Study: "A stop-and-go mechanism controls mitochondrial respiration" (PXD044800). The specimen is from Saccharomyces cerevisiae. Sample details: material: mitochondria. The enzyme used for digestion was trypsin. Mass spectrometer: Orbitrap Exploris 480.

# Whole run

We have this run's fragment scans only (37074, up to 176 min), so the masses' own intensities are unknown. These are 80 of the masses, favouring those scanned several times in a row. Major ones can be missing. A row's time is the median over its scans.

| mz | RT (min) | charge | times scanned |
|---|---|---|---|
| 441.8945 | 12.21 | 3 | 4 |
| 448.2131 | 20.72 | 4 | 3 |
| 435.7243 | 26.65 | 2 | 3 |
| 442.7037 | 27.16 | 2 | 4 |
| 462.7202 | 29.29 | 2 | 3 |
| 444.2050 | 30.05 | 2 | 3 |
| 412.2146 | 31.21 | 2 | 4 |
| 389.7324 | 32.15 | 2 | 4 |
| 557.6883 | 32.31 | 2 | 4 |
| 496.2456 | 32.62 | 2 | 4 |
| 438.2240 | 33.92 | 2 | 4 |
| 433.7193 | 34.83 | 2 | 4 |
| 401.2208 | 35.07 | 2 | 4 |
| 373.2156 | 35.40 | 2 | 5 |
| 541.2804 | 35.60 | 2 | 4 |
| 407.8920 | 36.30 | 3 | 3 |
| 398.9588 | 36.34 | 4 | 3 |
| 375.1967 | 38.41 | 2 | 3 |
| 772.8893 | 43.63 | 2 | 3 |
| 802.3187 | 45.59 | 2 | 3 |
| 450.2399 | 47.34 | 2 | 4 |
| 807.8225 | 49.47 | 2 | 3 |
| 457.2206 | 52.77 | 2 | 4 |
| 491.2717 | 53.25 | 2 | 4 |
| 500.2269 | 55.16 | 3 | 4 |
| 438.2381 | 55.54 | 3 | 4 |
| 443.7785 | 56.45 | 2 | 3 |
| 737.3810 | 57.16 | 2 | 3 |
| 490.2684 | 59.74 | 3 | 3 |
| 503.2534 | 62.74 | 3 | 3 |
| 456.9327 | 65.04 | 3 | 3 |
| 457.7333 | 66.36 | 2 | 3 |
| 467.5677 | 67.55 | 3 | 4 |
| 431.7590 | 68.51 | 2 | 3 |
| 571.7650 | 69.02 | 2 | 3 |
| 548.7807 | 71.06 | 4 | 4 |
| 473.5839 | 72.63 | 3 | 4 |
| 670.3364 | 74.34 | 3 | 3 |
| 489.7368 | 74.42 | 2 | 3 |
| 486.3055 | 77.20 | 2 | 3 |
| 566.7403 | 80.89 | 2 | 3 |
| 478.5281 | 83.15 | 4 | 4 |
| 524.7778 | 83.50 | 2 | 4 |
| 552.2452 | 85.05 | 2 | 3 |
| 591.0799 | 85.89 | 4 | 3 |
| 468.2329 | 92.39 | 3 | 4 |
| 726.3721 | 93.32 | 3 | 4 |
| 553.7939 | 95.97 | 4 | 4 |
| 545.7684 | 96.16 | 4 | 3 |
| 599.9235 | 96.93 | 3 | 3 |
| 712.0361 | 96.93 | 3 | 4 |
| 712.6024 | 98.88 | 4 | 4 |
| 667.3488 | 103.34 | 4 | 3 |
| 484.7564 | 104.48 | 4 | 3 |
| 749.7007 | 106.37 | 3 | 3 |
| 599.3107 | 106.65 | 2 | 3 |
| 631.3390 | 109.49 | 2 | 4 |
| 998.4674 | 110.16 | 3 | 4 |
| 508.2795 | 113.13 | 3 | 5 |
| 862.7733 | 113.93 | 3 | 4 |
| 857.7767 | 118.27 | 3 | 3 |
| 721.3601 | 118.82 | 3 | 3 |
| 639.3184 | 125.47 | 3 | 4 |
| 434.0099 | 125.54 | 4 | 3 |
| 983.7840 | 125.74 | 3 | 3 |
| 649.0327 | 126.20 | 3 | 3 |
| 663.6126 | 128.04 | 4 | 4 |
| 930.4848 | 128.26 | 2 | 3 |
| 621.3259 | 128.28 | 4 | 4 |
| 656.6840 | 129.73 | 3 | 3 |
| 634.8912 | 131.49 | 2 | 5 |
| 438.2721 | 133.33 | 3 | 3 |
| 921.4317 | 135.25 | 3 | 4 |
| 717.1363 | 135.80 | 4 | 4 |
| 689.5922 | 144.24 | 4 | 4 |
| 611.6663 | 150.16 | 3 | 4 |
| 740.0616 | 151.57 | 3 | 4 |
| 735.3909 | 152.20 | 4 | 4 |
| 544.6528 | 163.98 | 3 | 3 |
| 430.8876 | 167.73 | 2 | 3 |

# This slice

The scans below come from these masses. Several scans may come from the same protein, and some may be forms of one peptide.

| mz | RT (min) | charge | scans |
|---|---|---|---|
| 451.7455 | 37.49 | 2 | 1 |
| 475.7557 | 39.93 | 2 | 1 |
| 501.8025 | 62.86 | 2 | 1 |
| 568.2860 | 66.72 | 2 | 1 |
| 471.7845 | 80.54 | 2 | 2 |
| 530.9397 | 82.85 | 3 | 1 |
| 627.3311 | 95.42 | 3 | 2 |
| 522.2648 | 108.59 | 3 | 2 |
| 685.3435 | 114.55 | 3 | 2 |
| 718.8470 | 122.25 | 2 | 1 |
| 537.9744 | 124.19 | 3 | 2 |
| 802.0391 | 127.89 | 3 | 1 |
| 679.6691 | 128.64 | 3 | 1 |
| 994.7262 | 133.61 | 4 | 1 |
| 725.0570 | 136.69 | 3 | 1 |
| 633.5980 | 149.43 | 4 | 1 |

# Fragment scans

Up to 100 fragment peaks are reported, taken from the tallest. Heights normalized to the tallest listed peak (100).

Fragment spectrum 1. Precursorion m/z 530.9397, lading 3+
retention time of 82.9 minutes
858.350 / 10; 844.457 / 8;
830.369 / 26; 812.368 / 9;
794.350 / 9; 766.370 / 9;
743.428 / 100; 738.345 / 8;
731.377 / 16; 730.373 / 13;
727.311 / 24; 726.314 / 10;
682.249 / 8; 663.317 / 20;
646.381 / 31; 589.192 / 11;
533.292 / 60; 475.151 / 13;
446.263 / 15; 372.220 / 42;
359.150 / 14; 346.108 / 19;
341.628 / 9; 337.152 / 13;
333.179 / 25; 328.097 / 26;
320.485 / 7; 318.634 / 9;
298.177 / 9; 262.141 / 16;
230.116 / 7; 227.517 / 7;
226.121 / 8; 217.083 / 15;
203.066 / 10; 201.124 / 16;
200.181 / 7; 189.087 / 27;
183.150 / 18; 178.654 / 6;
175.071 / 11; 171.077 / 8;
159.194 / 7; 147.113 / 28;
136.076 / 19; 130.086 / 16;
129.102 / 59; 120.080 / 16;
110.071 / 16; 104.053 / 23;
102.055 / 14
Fragment assignments: y1 147.113 | y2 262.141 | y3 333.179 | y4 446.263 | y5 533.292 | y6 646.381 | y7 743.428 | y7^2+ 372.220 | y13^2+ 731.377 | b2 217.083 | y1-18 129.102 | y1-17 130.086 | b3-18 346.108 | b4-18 475.151 | b5-18 589.192 | b6-18^2+ 359.150 | b7-18 830.369 | a1 102.055 | a2 189.087 | internal LS 201.124 | internal PLS 298.177 | immonium M 104.053
Peptide: ESM(+15.99)ENKLPLSLADK
Estimated confidence: firm
Source protein: Glycerol-3-phosphate dehydrogenase, mitochondrial (GUT2, P32191)

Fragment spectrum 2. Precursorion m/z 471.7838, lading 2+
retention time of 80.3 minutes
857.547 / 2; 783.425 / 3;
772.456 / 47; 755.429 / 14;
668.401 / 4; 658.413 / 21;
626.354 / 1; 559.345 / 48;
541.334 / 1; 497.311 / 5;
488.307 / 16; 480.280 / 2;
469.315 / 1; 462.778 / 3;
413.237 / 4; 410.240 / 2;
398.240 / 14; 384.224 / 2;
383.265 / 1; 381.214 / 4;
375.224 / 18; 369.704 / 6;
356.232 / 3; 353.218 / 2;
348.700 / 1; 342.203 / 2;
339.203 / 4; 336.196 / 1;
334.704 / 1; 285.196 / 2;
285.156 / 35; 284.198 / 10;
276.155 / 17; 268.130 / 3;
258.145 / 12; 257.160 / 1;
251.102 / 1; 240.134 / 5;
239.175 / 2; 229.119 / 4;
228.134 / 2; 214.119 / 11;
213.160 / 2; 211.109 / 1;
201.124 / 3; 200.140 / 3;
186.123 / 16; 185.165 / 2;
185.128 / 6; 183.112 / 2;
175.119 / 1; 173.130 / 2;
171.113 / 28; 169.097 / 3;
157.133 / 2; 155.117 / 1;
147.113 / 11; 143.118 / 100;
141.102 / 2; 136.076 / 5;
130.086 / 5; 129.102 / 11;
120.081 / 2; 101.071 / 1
Fragment assignments: y1 147.113 | y2 276.155 | y3 375.224 | y4 488.307 | y5 559.345 | y6 658.413 | y7 772.456 | b2 171.113 | b3 285.156 | b4 384.224 | y1-18 129.102 | y1-17 130.086 | y2-18 258.145 | y5-18 541.334 | y7-17 755.429 | b3-17 268.130 | a2 143.118 | a3 257.160 | a4 356.232 | prec-18^2+ 462.778 | internal AL-28 157.133 | internal AL 185.128 | internal LV-28 185.165 | internal NV-28 186.123 | internal LN-28 200.140 | internal VE-28 201.124 | internal VE-18 211.109 | internal LV 213.160 | internal NV 214.119 | internal LN 228.134 | internal VE 229.119 | internal VAL 284.198 | internal LVE 342.203 | internal VALV 383.265 | internal LNVA 398.240 | internal ALVE 413.237
Peptide: GLNVALVEK
Estimated confidence: firm
Source protein: Glycerol-3-phosphate dehydrogenase, mitochondrial (GUT2, P32191)

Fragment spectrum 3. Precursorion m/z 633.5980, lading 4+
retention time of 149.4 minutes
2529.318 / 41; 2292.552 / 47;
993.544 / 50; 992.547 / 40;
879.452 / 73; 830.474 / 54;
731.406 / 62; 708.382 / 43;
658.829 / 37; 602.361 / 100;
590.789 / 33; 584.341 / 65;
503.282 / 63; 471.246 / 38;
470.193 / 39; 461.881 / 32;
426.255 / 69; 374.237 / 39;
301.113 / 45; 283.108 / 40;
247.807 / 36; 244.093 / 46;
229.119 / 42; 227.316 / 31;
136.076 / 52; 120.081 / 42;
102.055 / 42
Fragment assignments: y3 374.237 | y4 503.282 | y5 602.361 | y7 879.452 | y8 992.547 | b6 584.341 | internal ENG 301.113 | immonium E 102.055 | immonium Y 136.076 | y8 iso1 993.544
Peptide: LNATLAITAVENGATVLNYVEVQK
Estimated confidence: good
Source protein: Glycerol-3-phosphate dehydrogenase, mitochondrial (GUT2, P32191)

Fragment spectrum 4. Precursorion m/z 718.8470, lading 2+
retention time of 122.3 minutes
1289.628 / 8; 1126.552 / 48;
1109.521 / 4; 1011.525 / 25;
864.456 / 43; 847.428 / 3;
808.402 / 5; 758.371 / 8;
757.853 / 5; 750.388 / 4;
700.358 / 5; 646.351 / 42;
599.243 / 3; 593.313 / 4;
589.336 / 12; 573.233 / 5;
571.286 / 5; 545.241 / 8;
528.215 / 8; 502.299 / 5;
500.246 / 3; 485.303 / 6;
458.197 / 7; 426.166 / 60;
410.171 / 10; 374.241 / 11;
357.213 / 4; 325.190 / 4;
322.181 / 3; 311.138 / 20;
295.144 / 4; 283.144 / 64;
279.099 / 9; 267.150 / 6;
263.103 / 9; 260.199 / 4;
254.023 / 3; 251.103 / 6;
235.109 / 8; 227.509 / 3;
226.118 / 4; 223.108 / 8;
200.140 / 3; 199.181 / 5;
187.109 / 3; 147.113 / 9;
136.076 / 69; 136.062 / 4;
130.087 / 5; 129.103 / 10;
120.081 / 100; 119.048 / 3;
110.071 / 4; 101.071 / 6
Fragment assignments: y1 147.113 | y2 260.199 | y3 374.241 | y4 502.299 | y5 589.336 | y6 646.351 | y8 864.456 | y9 1011.525 | y10 1126.552 | y11 1289.628 | b2 311.138 | b3 426.166 | b4 573.233 | y1-18 129.103 | y1-17 130.087 | y3-17 357.213 | y7-17 700.358 | y8-17 847.428 | y10-17 1109.521 | a2 283.144 | a4 545.241 | internal DF-28 235.109 | internal YD-28 251.103 | internal DF 263.103 | internal FF-28 267.150 | internal YD 279.099 | internal FF 295.144 | internal DFF 410.171 | immonium Q 101.071 | immonium F 120.081 | immonium Y 136.076
Peptide: FYDFFAGSQNLK
Estimated confidence: firm
Source protein: Glycerol-3-phosphate dehydrogenase, mitochondrial (GUT2, P32191)

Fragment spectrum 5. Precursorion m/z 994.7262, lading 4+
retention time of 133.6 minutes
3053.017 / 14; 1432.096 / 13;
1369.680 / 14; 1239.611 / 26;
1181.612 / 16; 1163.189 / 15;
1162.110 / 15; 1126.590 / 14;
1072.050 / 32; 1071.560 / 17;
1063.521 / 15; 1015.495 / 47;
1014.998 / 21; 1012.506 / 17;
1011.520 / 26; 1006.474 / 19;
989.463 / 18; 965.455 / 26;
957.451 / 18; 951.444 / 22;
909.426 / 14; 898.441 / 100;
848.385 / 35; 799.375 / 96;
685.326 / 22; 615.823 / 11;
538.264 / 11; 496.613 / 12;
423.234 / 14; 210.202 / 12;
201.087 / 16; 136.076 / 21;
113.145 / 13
Fragment assignments: y3 423.234 | y4 538.264 | y5 685.326 | y6 799.375 | y7 898.441 | y8 1011.520 | y10 1239.611 | b7 848.385 | b17^2+ 965.455 | b18^2+ 1014.998 | b19^2+ 1071.560 | y17-17^2+ 1015.495 | b18-17^2+ 1006.474 | immonium Y 136.076
Peptide: ESM(+15.99)ENKLPLSLADKENNVIYSSEENNLVNFDTFR
Estimated confidence: good
Source protein: Glycerol-3-phosphate dehydrogenase, mitochondrial (GUT2, P32191)

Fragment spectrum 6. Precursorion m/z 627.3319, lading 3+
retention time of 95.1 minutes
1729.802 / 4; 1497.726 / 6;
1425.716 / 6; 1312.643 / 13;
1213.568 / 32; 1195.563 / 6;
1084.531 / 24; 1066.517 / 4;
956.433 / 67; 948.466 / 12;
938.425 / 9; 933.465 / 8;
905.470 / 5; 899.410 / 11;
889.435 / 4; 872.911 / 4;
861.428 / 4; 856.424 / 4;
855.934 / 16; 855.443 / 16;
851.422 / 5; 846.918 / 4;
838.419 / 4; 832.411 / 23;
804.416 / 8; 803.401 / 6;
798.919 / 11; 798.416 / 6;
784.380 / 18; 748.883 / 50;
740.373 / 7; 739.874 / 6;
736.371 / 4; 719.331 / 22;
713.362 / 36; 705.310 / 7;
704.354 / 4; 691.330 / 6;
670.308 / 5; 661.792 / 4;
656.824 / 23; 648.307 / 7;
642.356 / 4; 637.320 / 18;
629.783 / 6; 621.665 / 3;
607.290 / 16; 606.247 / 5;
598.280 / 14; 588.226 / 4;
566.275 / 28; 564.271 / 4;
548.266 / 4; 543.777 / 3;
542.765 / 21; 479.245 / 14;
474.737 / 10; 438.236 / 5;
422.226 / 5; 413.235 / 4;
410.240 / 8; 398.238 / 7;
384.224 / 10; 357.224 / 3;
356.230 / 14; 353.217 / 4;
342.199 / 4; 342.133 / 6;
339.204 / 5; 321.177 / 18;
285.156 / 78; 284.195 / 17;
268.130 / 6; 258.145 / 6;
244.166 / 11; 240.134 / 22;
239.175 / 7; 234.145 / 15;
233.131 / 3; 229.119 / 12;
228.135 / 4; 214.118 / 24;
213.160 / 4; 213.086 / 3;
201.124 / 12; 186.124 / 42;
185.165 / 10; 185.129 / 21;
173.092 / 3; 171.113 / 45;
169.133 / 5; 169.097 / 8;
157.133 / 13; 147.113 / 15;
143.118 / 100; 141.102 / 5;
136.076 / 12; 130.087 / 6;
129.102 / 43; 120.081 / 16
Against scan 2, this peptide measures about 937.42 Da heavier. Shared peaks include scan 2's b2, b3, b4 and y1. Shifted by that mass: that scan's y2 to 1213.568 (y12 here), y3 to 1312.643 (y13 here), y4 to 1425.716 (y14 here).
Fragment assignments: y1 147.113 | y2 234.145 | y3 321.177 | y4 422.226 | y5 479.245 | y6 566.275 | y7 637.320 | y8 784.380 | y9 899.410 | y10 956.433 | y11 1084.531 | y11^2+ 542.765 | y12 1213.568 | y12^2+ 607.290 | y13 1312.643 | y13^2+ 656.824 | y14 1425.716 | y14^2+ 713.362 | y15^2+ 748.883 | y16^2+ 798.416 | y17^2+ 855.443 | b2 171.113 | b3 285.156 | b4 384.224 | y1-18 129.102 | y1-17 130.087 | y6-18 548.266 | y10-18 938.425 | y11-18 1066.517 | y12-18 1195.563 | y12-18^2+ 598.280 | y13-17^2+ 648.307 | y14-18^2+ 704.354 | y15-18^2+ 739.874 | y15-17^2+ 740.373 | y17-17^2+ 846.918 | b3-17 268.130 | b5-17 438.236 | a2 143.118 | a4 356.230 | internal AL-28 157.133 | internal AL 185.129 | internal LV-28 185.165 | internal KG 186.124 | internal VE-28 201.124 | internal LV 213.160 | internal NV 214.118 | internal LN 228.135 | internal VE 229.119 | internal EK-18 240.134 | internal EK 258.145 | internal VAL 284.195 | internal LNVA 398.238 | immonium F 120.081 | y16^2+ iso1 798.919
Peptide: GLNVALVEKGDFASGTSSK
Estimated confidence: firm
Source protein: Glycerol-3-phosphate dehydrogenase, mitochondrial (GUT2, P32191)

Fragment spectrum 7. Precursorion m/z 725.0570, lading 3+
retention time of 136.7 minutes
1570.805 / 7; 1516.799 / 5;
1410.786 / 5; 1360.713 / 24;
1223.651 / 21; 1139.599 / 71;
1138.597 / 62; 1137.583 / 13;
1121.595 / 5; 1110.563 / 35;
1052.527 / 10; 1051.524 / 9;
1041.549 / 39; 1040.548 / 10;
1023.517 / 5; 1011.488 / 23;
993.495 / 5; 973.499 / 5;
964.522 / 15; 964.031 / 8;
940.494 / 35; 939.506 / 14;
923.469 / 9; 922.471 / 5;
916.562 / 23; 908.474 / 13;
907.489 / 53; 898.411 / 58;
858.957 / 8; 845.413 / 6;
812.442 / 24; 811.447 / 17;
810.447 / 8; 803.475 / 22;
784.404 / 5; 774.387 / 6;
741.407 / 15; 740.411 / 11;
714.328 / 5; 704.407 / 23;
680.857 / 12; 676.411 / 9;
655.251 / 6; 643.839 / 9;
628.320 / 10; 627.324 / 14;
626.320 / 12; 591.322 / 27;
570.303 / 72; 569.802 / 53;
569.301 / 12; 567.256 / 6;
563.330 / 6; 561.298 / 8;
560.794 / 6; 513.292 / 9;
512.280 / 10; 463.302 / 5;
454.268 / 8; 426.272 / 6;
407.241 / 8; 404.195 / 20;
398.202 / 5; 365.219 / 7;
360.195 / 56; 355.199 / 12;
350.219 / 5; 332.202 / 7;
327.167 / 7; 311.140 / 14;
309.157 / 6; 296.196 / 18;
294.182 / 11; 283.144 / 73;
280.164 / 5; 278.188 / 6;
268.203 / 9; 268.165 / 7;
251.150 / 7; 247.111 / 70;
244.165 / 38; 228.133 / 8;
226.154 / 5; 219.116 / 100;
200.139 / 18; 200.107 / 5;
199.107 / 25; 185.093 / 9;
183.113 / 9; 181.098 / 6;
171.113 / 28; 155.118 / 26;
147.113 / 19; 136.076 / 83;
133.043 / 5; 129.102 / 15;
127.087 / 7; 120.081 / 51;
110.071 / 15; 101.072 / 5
Fragment assignments: y1 147.113 | y2 244.165 | y3 404.195 | y4 567.256 | y5 714.328 | y7 898.411 | y8 1011.488 | y9 1110.563 | y10 1223.651 | y11 1360.713 | y11^2+ 680.857 | y13 1516.799 | y15^2+ 858.957 | y16^2+ 907.489 | y17^2+ 964.031 | b2 247.111 | b3 360.195 | y1-18 129.102 | y2-18 226.154 | y8-18 993.495 | b2-64 183.113 | b3-64 296.196 | a2 219.116 | a3 332.202 | internal VHI 350.219 | internal PSIG 355.199 | internal IGVH 407.241 | internal PSIGV 454.268 | internal HIVL 463.302 | internal PSIGVH 591.322 | internal PSFYC(+57.02) 655.251 | immonium H 110.071 | immonium F 120.081 | immonium C(cam) 133.043 | immonium Y 136.076
Peptide: M(+15.99)VIPSIGVHIVLPSFYC(+57.02)PK
Estimated confidence: firm
Source protein: Glycerol-3-phosphate dehydrogenase, mitochondrial (GUT2, P32191)

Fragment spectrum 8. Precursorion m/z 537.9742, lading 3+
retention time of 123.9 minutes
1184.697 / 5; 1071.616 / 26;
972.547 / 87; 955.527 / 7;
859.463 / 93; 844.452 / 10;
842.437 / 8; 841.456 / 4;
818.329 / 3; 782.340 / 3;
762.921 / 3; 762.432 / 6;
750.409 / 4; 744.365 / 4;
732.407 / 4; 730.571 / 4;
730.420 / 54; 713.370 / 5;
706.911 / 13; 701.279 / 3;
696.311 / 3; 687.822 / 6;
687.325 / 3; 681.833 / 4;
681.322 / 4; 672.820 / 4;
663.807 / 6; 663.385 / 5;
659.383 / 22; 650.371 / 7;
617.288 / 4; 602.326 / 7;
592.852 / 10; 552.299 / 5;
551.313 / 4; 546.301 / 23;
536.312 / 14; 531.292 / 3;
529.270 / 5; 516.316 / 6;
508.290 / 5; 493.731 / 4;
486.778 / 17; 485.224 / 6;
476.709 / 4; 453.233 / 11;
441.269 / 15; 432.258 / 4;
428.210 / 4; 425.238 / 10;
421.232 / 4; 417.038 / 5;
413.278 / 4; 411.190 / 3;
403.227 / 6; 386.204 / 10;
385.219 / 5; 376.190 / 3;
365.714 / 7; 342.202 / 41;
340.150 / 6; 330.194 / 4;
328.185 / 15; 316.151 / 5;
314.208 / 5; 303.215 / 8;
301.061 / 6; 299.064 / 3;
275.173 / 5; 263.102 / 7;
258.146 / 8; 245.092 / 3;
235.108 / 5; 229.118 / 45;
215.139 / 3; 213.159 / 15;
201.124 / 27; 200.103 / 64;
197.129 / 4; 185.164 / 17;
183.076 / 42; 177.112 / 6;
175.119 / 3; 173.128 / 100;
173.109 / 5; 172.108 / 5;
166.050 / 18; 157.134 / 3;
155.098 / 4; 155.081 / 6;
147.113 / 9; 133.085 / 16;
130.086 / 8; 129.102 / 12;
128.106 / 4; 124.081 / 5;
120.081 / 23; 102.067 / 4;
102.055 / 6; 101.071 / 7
Fragment assignments: y1 147.113 | y2 303.215 | y3 432.258 | y4 546.301 | y5 659.383 | y5^2+ 330.194 | y6 730.420 | y6^2+ 365.714 | y7 859.463 | y8 972.547 | y8^2+ 486.778 | y9 1071.616 | y9^2+ 536.312 | y10 1184.697 | y10^2+ 592.852 | y11^2+ 650.371 | y12^2+ 706.911 | b2 200.103 | b4 428.210 | y1-18 129.102 | y1-17 130.086 | y4-17 529.270 | y7-18 841.456 | y7-17 842.437 | y7-18^2+ 421.232 | y8-17 955.527 | y13-17^2+ 762.432 | b2-17 183.076 | b4-17 411.190 | a2 172.108 | internal LV-28 185.164 | internal LD-28 201.124 | internal LV 213.159 | internal LD 229.118 | internal DLV 328.185 | internal LDL 342.202 | internal LDLV 441.269 | immonium Q 101.071 | immonium E 102.055
Peptide: AQLDLVIEALNERK
Estimated confidence: firm
Source protein: Glycerol-3-phosphate dehydrogenase, mitochondrial (GUT2, P32191)

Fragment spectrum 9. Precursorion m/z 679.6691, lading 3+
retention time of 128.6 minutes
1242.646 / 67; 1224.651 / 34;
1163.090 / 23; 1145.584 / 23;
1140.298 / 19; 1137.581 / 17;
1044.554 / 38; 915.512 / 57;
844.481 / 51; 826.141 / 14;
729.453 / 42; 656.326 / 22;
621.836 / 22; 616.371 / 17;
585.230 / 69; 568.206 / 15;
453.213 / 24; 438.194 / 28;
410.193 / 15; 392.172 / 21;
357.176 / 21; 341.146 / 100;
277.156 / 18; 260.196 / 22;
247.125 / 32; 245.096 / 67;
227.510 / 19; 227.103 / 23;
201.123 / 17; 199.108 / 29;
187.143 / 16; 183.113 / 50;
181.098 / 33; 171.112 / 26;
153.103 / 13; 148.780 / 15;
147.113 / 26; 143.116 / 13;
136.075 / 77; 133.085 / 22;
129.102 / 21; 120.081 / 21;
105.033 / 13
Fragment assignments: y1 147.113 | y2 260.196 | y3^2+ 187.143 | y5 616.371 | y6 729.453 | y7 844.481 | y8 915.512 | y9 1044.554 | y10 1145.584 | y11 1242.646 | y11^2+ 621.836 | y1-18 129.102 | y11-18 1224.651 | a2 183.113 | internal PEN 341.146 | internal DIQ 357.176 | internal PENP 438.194 | internal PENPM(+15.99) 585.230
Peptide: (-17.03)-QVPENPM(+15.99)PTEADIQDILK
Estimated confidence: firm
Source protein: Glycerol-3-phosphate dehydrogenase, mitochondrial (GUT2, P32191)

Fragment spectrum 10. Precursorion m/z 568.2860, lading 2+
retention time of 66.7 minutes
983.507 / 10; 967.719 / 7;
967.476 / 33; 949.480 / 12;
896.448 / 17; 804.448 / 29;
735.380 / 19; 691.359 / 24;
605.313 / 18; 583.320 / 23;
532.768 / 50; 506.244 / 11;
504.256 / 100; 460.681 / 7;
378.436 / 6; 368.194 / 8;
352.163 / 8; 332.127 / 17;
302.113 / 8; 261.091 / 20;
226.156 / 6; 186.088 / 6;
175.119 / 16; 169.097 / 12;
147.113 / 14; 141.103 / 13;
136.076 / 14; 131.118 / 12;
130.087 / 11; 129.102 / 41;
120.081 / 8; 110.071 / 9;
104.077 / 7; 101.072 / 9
Fragment assignments: y1 147.113 | y6 691.359 | y7 804.448 | y8 967.476 | y9^2+ 532.768 | b2 169.097 | b3 332.127 | y1-18 129.102 | y1-17 130.087 | a2 141.103
Peptide: APM(+31.99)LTTDNLK
Estimated confidence: good
Source protein: Glycerol-3-phosphate dehydrogenase, mitochondrial (GUT2, P32191)

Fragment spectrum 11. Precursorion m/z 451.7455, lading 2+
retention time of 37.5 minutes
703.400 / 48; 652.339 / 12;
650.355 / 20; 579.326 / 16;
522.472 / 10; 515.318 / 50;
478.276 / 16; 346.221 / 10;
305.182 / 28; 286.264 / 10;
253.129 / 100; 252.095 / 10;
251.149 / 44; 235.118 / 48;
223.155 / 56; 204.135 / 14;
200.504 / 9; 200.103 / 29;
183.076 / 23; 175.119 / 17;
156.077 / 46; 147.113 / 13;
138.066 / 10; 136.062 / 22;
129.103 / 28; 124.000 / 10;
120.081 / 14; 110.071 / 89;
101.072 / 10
Fragment assignments: y1 156.077 | y2 253.129 | y6 652.339 | b2 251.149 | b4 478.276 | b5 579.326 | b6 650.355 | y1-18 138.066 | y2-18 235.118 | b3-18 346.221 | a2 223.155 | immonium H 110.071
Peptide: HLINTAPH
Estimated confidence: firm
Source protein: Glycerol-3-phosphate dehydrogenase, mitochondrial (GUT2, P32191)

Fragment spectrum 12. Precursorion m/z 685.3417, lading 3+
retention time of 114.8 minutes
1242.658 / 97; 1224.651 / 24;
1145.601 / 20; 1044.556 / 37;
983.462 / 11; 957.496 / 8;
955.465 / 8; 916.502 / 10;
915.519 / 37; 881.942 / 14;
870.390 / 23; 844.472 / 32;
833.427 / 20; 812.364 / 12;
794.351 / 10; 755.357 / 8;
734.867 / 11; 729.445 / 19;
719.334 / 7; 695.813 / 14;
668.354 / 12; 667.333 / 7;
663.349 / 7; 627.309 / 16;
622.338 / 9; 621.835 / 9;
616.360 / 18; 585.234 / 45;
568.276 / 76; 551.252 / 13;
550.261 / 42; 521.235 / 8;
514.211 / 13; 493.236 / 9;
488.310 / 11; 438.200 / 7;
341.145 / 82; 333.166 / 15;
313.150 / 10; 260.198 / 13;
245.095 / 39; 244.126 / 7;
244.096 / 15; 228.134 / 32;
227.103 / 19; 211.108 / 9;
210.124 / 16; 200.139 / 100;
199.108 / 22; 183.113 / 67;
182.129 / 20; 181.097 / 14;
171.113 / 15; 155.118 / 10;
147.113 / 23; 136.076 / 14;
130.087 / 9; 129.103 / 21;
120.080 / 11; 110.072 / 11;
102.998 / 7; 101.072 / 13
Against scan 9, this peptide measures about 17.02 Da heavier. Recurring here: that scan's y5, y6, y7, y8, y9, y10, y11 and y11^2+.
Fragment assignments: y1 147.113 | y2 260.198 | y4 488.310 | y5 616.360 | y6 729.445 | y7 844.472 | y8 915.519 | y9 1044.556 | y10 1145.601 | y11 1242.658 | y11^2+ 621.835 | b2 228.134 | b5 568.276 | b7 812.364 | y1-18 129.103 | y1-17 130.087 | y11-18 1224.651 | y13-18^2+ 734.867 | b2-18 210.124 | b2-17 211.108 | b5-18 550.261 | b5-17 551.252 | b7-18 794.351 | a1 101.072 | a2 200.139 | internal PT-28 171.113 | internal PT-18 181.097 | internal PT 199.108 | internal PE 227.103 | internal PM(+15.99) 245.095 | internal PEN 341.145 | internal PENP 438.200 | internal PENPM(+15.99) 585.234 | y11^2+ iso1 622.338
Peptide: QVPENPM(+15.99)PTEADIQDILK
Estimated confidence: firm
Source protein: Glycerol-3-phosphate dehydrogenase, mitochondrial (GUT2, P32191)

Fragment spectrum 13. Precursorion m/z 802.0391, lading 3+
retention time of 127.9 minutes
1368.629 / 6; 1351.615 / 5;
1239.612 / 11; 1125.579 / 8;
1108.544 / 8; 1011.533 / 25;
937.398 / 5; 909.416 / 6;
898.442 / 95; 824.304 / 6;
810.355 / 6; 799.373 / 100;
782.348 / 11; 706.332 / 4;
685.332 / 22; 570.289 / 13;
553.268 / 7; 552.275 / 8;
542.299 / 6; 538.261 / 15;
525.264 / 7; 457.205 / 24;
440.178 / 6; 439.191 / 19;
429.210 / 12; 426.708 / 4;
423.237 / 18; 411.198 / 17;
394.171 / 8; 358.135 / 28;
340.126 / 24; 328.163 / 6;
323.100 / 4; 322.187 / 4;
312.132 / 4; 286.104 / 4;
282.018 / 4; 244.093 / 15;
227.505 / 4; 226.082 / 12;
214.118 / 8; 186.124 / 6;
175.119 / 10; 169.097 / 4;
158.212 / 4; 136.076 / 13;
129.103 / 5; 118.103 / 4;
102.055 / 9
Compared with scan 5, the neutral mass is about 1571.78 Da lighter. The peaks in common include scan 5's y3, y4, y5, y6, y7, y8 and y10.
Fragment assignments: y1 175.119 | y2 322.187 | y3 423.237 | y4 538.261 | y5 685.332 | y6 799.373 | y7 898.442 | y8 1011.533 | y9 1125.579 | y10 1239.612 | b2 244.093 | b3 358.135 | b4 457.205 | b5 570.289 | y6-17 782.348 | y9-17 1108.544 | y11-17 1351.615 | b2-18 226.082 | b3-18 340.126 | b4-18 439.191 | b4-17 440.178 | b5-18 552.275 | b5-17 553.268 | a1 102.055 | a4 429.210 | internal NV-28 186.124 | internal NV 214.118 | internal NNV 328.163 | immonium Y 136.076
Peptide: ENNVIYSSEENNLVNFDTFR
Estimated confidence: firm
Source protein: Glycerol-3-phosphate dehydrogenase, mitochondrial (GUT2, P32191)

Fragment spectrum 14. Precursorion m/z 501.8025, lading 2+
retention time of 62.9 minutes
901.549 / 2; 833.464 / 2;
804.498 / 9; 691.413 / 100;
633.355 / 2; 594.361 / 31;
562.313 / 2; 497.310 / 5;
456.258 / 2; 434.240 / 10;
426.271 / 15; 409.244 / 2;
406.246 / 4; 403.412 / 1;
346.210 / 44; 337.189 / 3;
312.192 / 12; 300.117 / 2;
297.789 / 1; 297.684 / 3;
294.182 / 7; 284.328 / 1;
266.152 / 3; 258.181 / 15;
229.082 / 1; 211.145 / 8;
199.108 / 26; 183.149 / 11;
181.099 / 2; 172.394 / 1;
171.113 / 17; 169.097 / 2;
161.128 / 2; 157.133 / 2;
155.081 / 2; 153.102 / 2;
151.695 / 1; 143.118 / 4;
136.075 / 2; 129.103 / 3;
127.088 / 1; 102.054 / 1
Fragment assignments: -
Peptide: none found

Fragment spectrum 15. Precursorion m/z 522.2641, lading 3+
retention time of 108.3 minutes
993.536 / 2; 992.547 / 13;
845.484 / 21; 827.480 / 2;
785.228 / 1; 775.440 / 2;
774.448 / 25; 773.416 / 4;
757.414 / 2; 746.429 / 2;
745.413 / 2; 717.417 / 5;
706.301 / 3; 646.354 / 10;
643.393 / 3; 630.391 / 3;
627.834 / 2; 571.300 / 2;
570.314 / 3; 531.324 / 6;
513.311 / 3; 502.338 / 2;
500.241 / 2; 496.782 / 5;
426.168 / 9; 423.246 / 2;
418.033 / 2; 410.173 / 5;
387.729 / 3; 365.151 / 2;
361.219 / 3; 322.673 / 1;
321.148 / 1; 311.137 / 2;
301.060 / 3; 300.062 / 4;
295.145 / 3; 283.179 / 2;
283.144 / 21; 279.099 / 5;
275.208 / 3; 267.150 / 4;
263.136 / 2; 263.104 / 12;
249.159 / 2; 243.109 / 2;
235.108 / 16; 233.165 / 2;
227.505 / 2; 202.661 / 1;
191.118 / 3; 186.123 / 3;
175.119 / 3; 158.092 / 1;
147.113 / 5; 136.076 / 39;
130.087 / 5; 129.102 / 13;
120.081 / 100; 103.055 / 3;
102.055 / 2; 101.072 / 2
Relative to scan 4, the neutral mass is about 128.09 Da heavier. Recurring here: that scan's b2, b3 and y1. Shifted by that mass: that scan's y3 to 502.338 (y4 here), y4 to 630.391 (y5 here), y5 to 717.417 (y6 here), y6 to 774.448 (y7 here), y8 to 992.547 (y9 here).
Fragment assignments: y1 147.113 | y2 275.208 | y4 502.338 | y5 630.391 | y6 717.417 | y7 774.448 | y7^2+ 387.729 | y8 845.484 | y8^2+ 423.246 | y9 992.547 | y9^2+ 496.782 | y10^2+ 570.314 | y11^2+ 627.834 | b2 311.137 | b3 426.168 | y1-18 129.102 | y1-17 130.087 | y7-17 757.414 | y8-18 827.480 | a2 283.144 | internal DF-28 235.108 | internal QN 243.109 | internal DF 263.104 | internal FF-28 267.150 | internal YD 279.099 | internal FF 295.145 | internal DFF 410.173 | immonium Q 101.072 | immonium F 120.081 | immonium Y 136.076
Peptide: FYDFFAGSQNLKK
Estimated confidence: firm
Source protein: Glycerol-3-phosphate dehydrogenase, mitochondrial (GUT2, P32191)

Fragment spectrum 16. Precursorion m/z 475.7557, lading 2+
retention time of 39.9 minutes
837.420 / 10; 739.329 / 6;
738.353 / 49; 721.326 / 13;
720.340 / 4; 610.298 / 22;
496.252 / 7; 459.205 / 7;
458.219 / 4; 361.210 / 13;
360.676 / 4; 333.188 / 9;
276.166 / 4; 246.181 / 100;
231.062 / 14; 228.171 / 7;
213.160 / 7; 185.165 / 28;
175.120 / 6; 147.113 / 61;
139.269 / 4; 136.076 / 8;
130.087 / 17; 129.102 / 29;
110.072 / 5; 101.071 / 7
Fragment assignments: y1 175.120 | y2 276.166 | y3 333.188 | y4 496.252 | y5 610.298 | y6 738.353 | y7 837.420 | b2 213.160 | y6-18 720.340 | y6-17 721.326 | y6-18^2+ 360.676 | a2 185.165 | immonium Q 101.071 | immonium Y 136.076
Peptide: LVQNYGTR
Estimated confidence: firm
Source protein: Glycerol-3-phosphate dehydrogenase, mitochondrial (GUT2, P32191)

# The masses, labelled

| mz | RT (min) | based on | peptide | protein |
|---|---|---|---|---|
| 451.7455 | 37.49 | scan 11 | HLINTAPH | GUT2 |
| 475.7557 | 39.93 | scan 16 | LVQNYGTR | GUT2 |
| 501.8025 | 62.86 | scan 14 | unknown | - |
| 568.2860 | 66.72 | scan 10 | APM(+31.99)LTTDNLK | GUT2 |
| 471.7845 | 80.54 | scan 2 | GLNVALVEK | GUT2 |
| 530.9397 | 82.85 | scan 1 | ESM(+15.99)ENKLPLSLADK | GUT2 |
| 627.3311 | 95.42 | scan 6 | GLNVALVEKGDFASGTSSK | GUT2 |
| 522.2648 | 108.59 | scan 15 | FYDFFAGSQNLKK | GUT2 |
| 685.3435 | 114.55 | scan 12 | QVPENPM(+15.99)PTEADIQDILK | GUT2 |
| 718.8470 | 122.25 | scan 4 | FYDFFAGSQNLK | GUT2 |
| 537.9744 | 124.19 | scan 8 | AQLDLVIEALNERK | GUT2 |
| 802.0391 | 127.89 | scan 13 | ENNVIYSSEENNLVNFDTFR | GUT2 |
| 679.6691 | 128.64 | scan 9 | (-17.03)-QVPENPM(+15.99)PTEADIQDILK | GUT2 |
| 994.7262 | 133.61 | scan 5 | ESM(+15.99)ENKLPLSLADKENNVIYSSEENNLVNFDTFR | GUT2 |
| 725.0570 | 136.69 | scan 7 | M(+15.99)VIPSIGVHIVLPSFYC(+57.02)PK | GUT2 |
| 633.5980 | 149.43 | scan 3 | LNATLAITAVENGATVLNYVEVQK | GUT2 |

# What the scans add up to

- Scans 1, 2, 3, 4, 5, 6, 7, 8, 9, 10, 11, 12, 13, 15 and 16: 14 peptides of Glycerol-3-phosphate dehydrogenase, mitochondrial (GUT2, P32191). These scans cover residues 90-108, 130-151, 177-189, 202-211, 226-249, 326-344, 379-396, 523-530 and 540-573 of its 649 residues.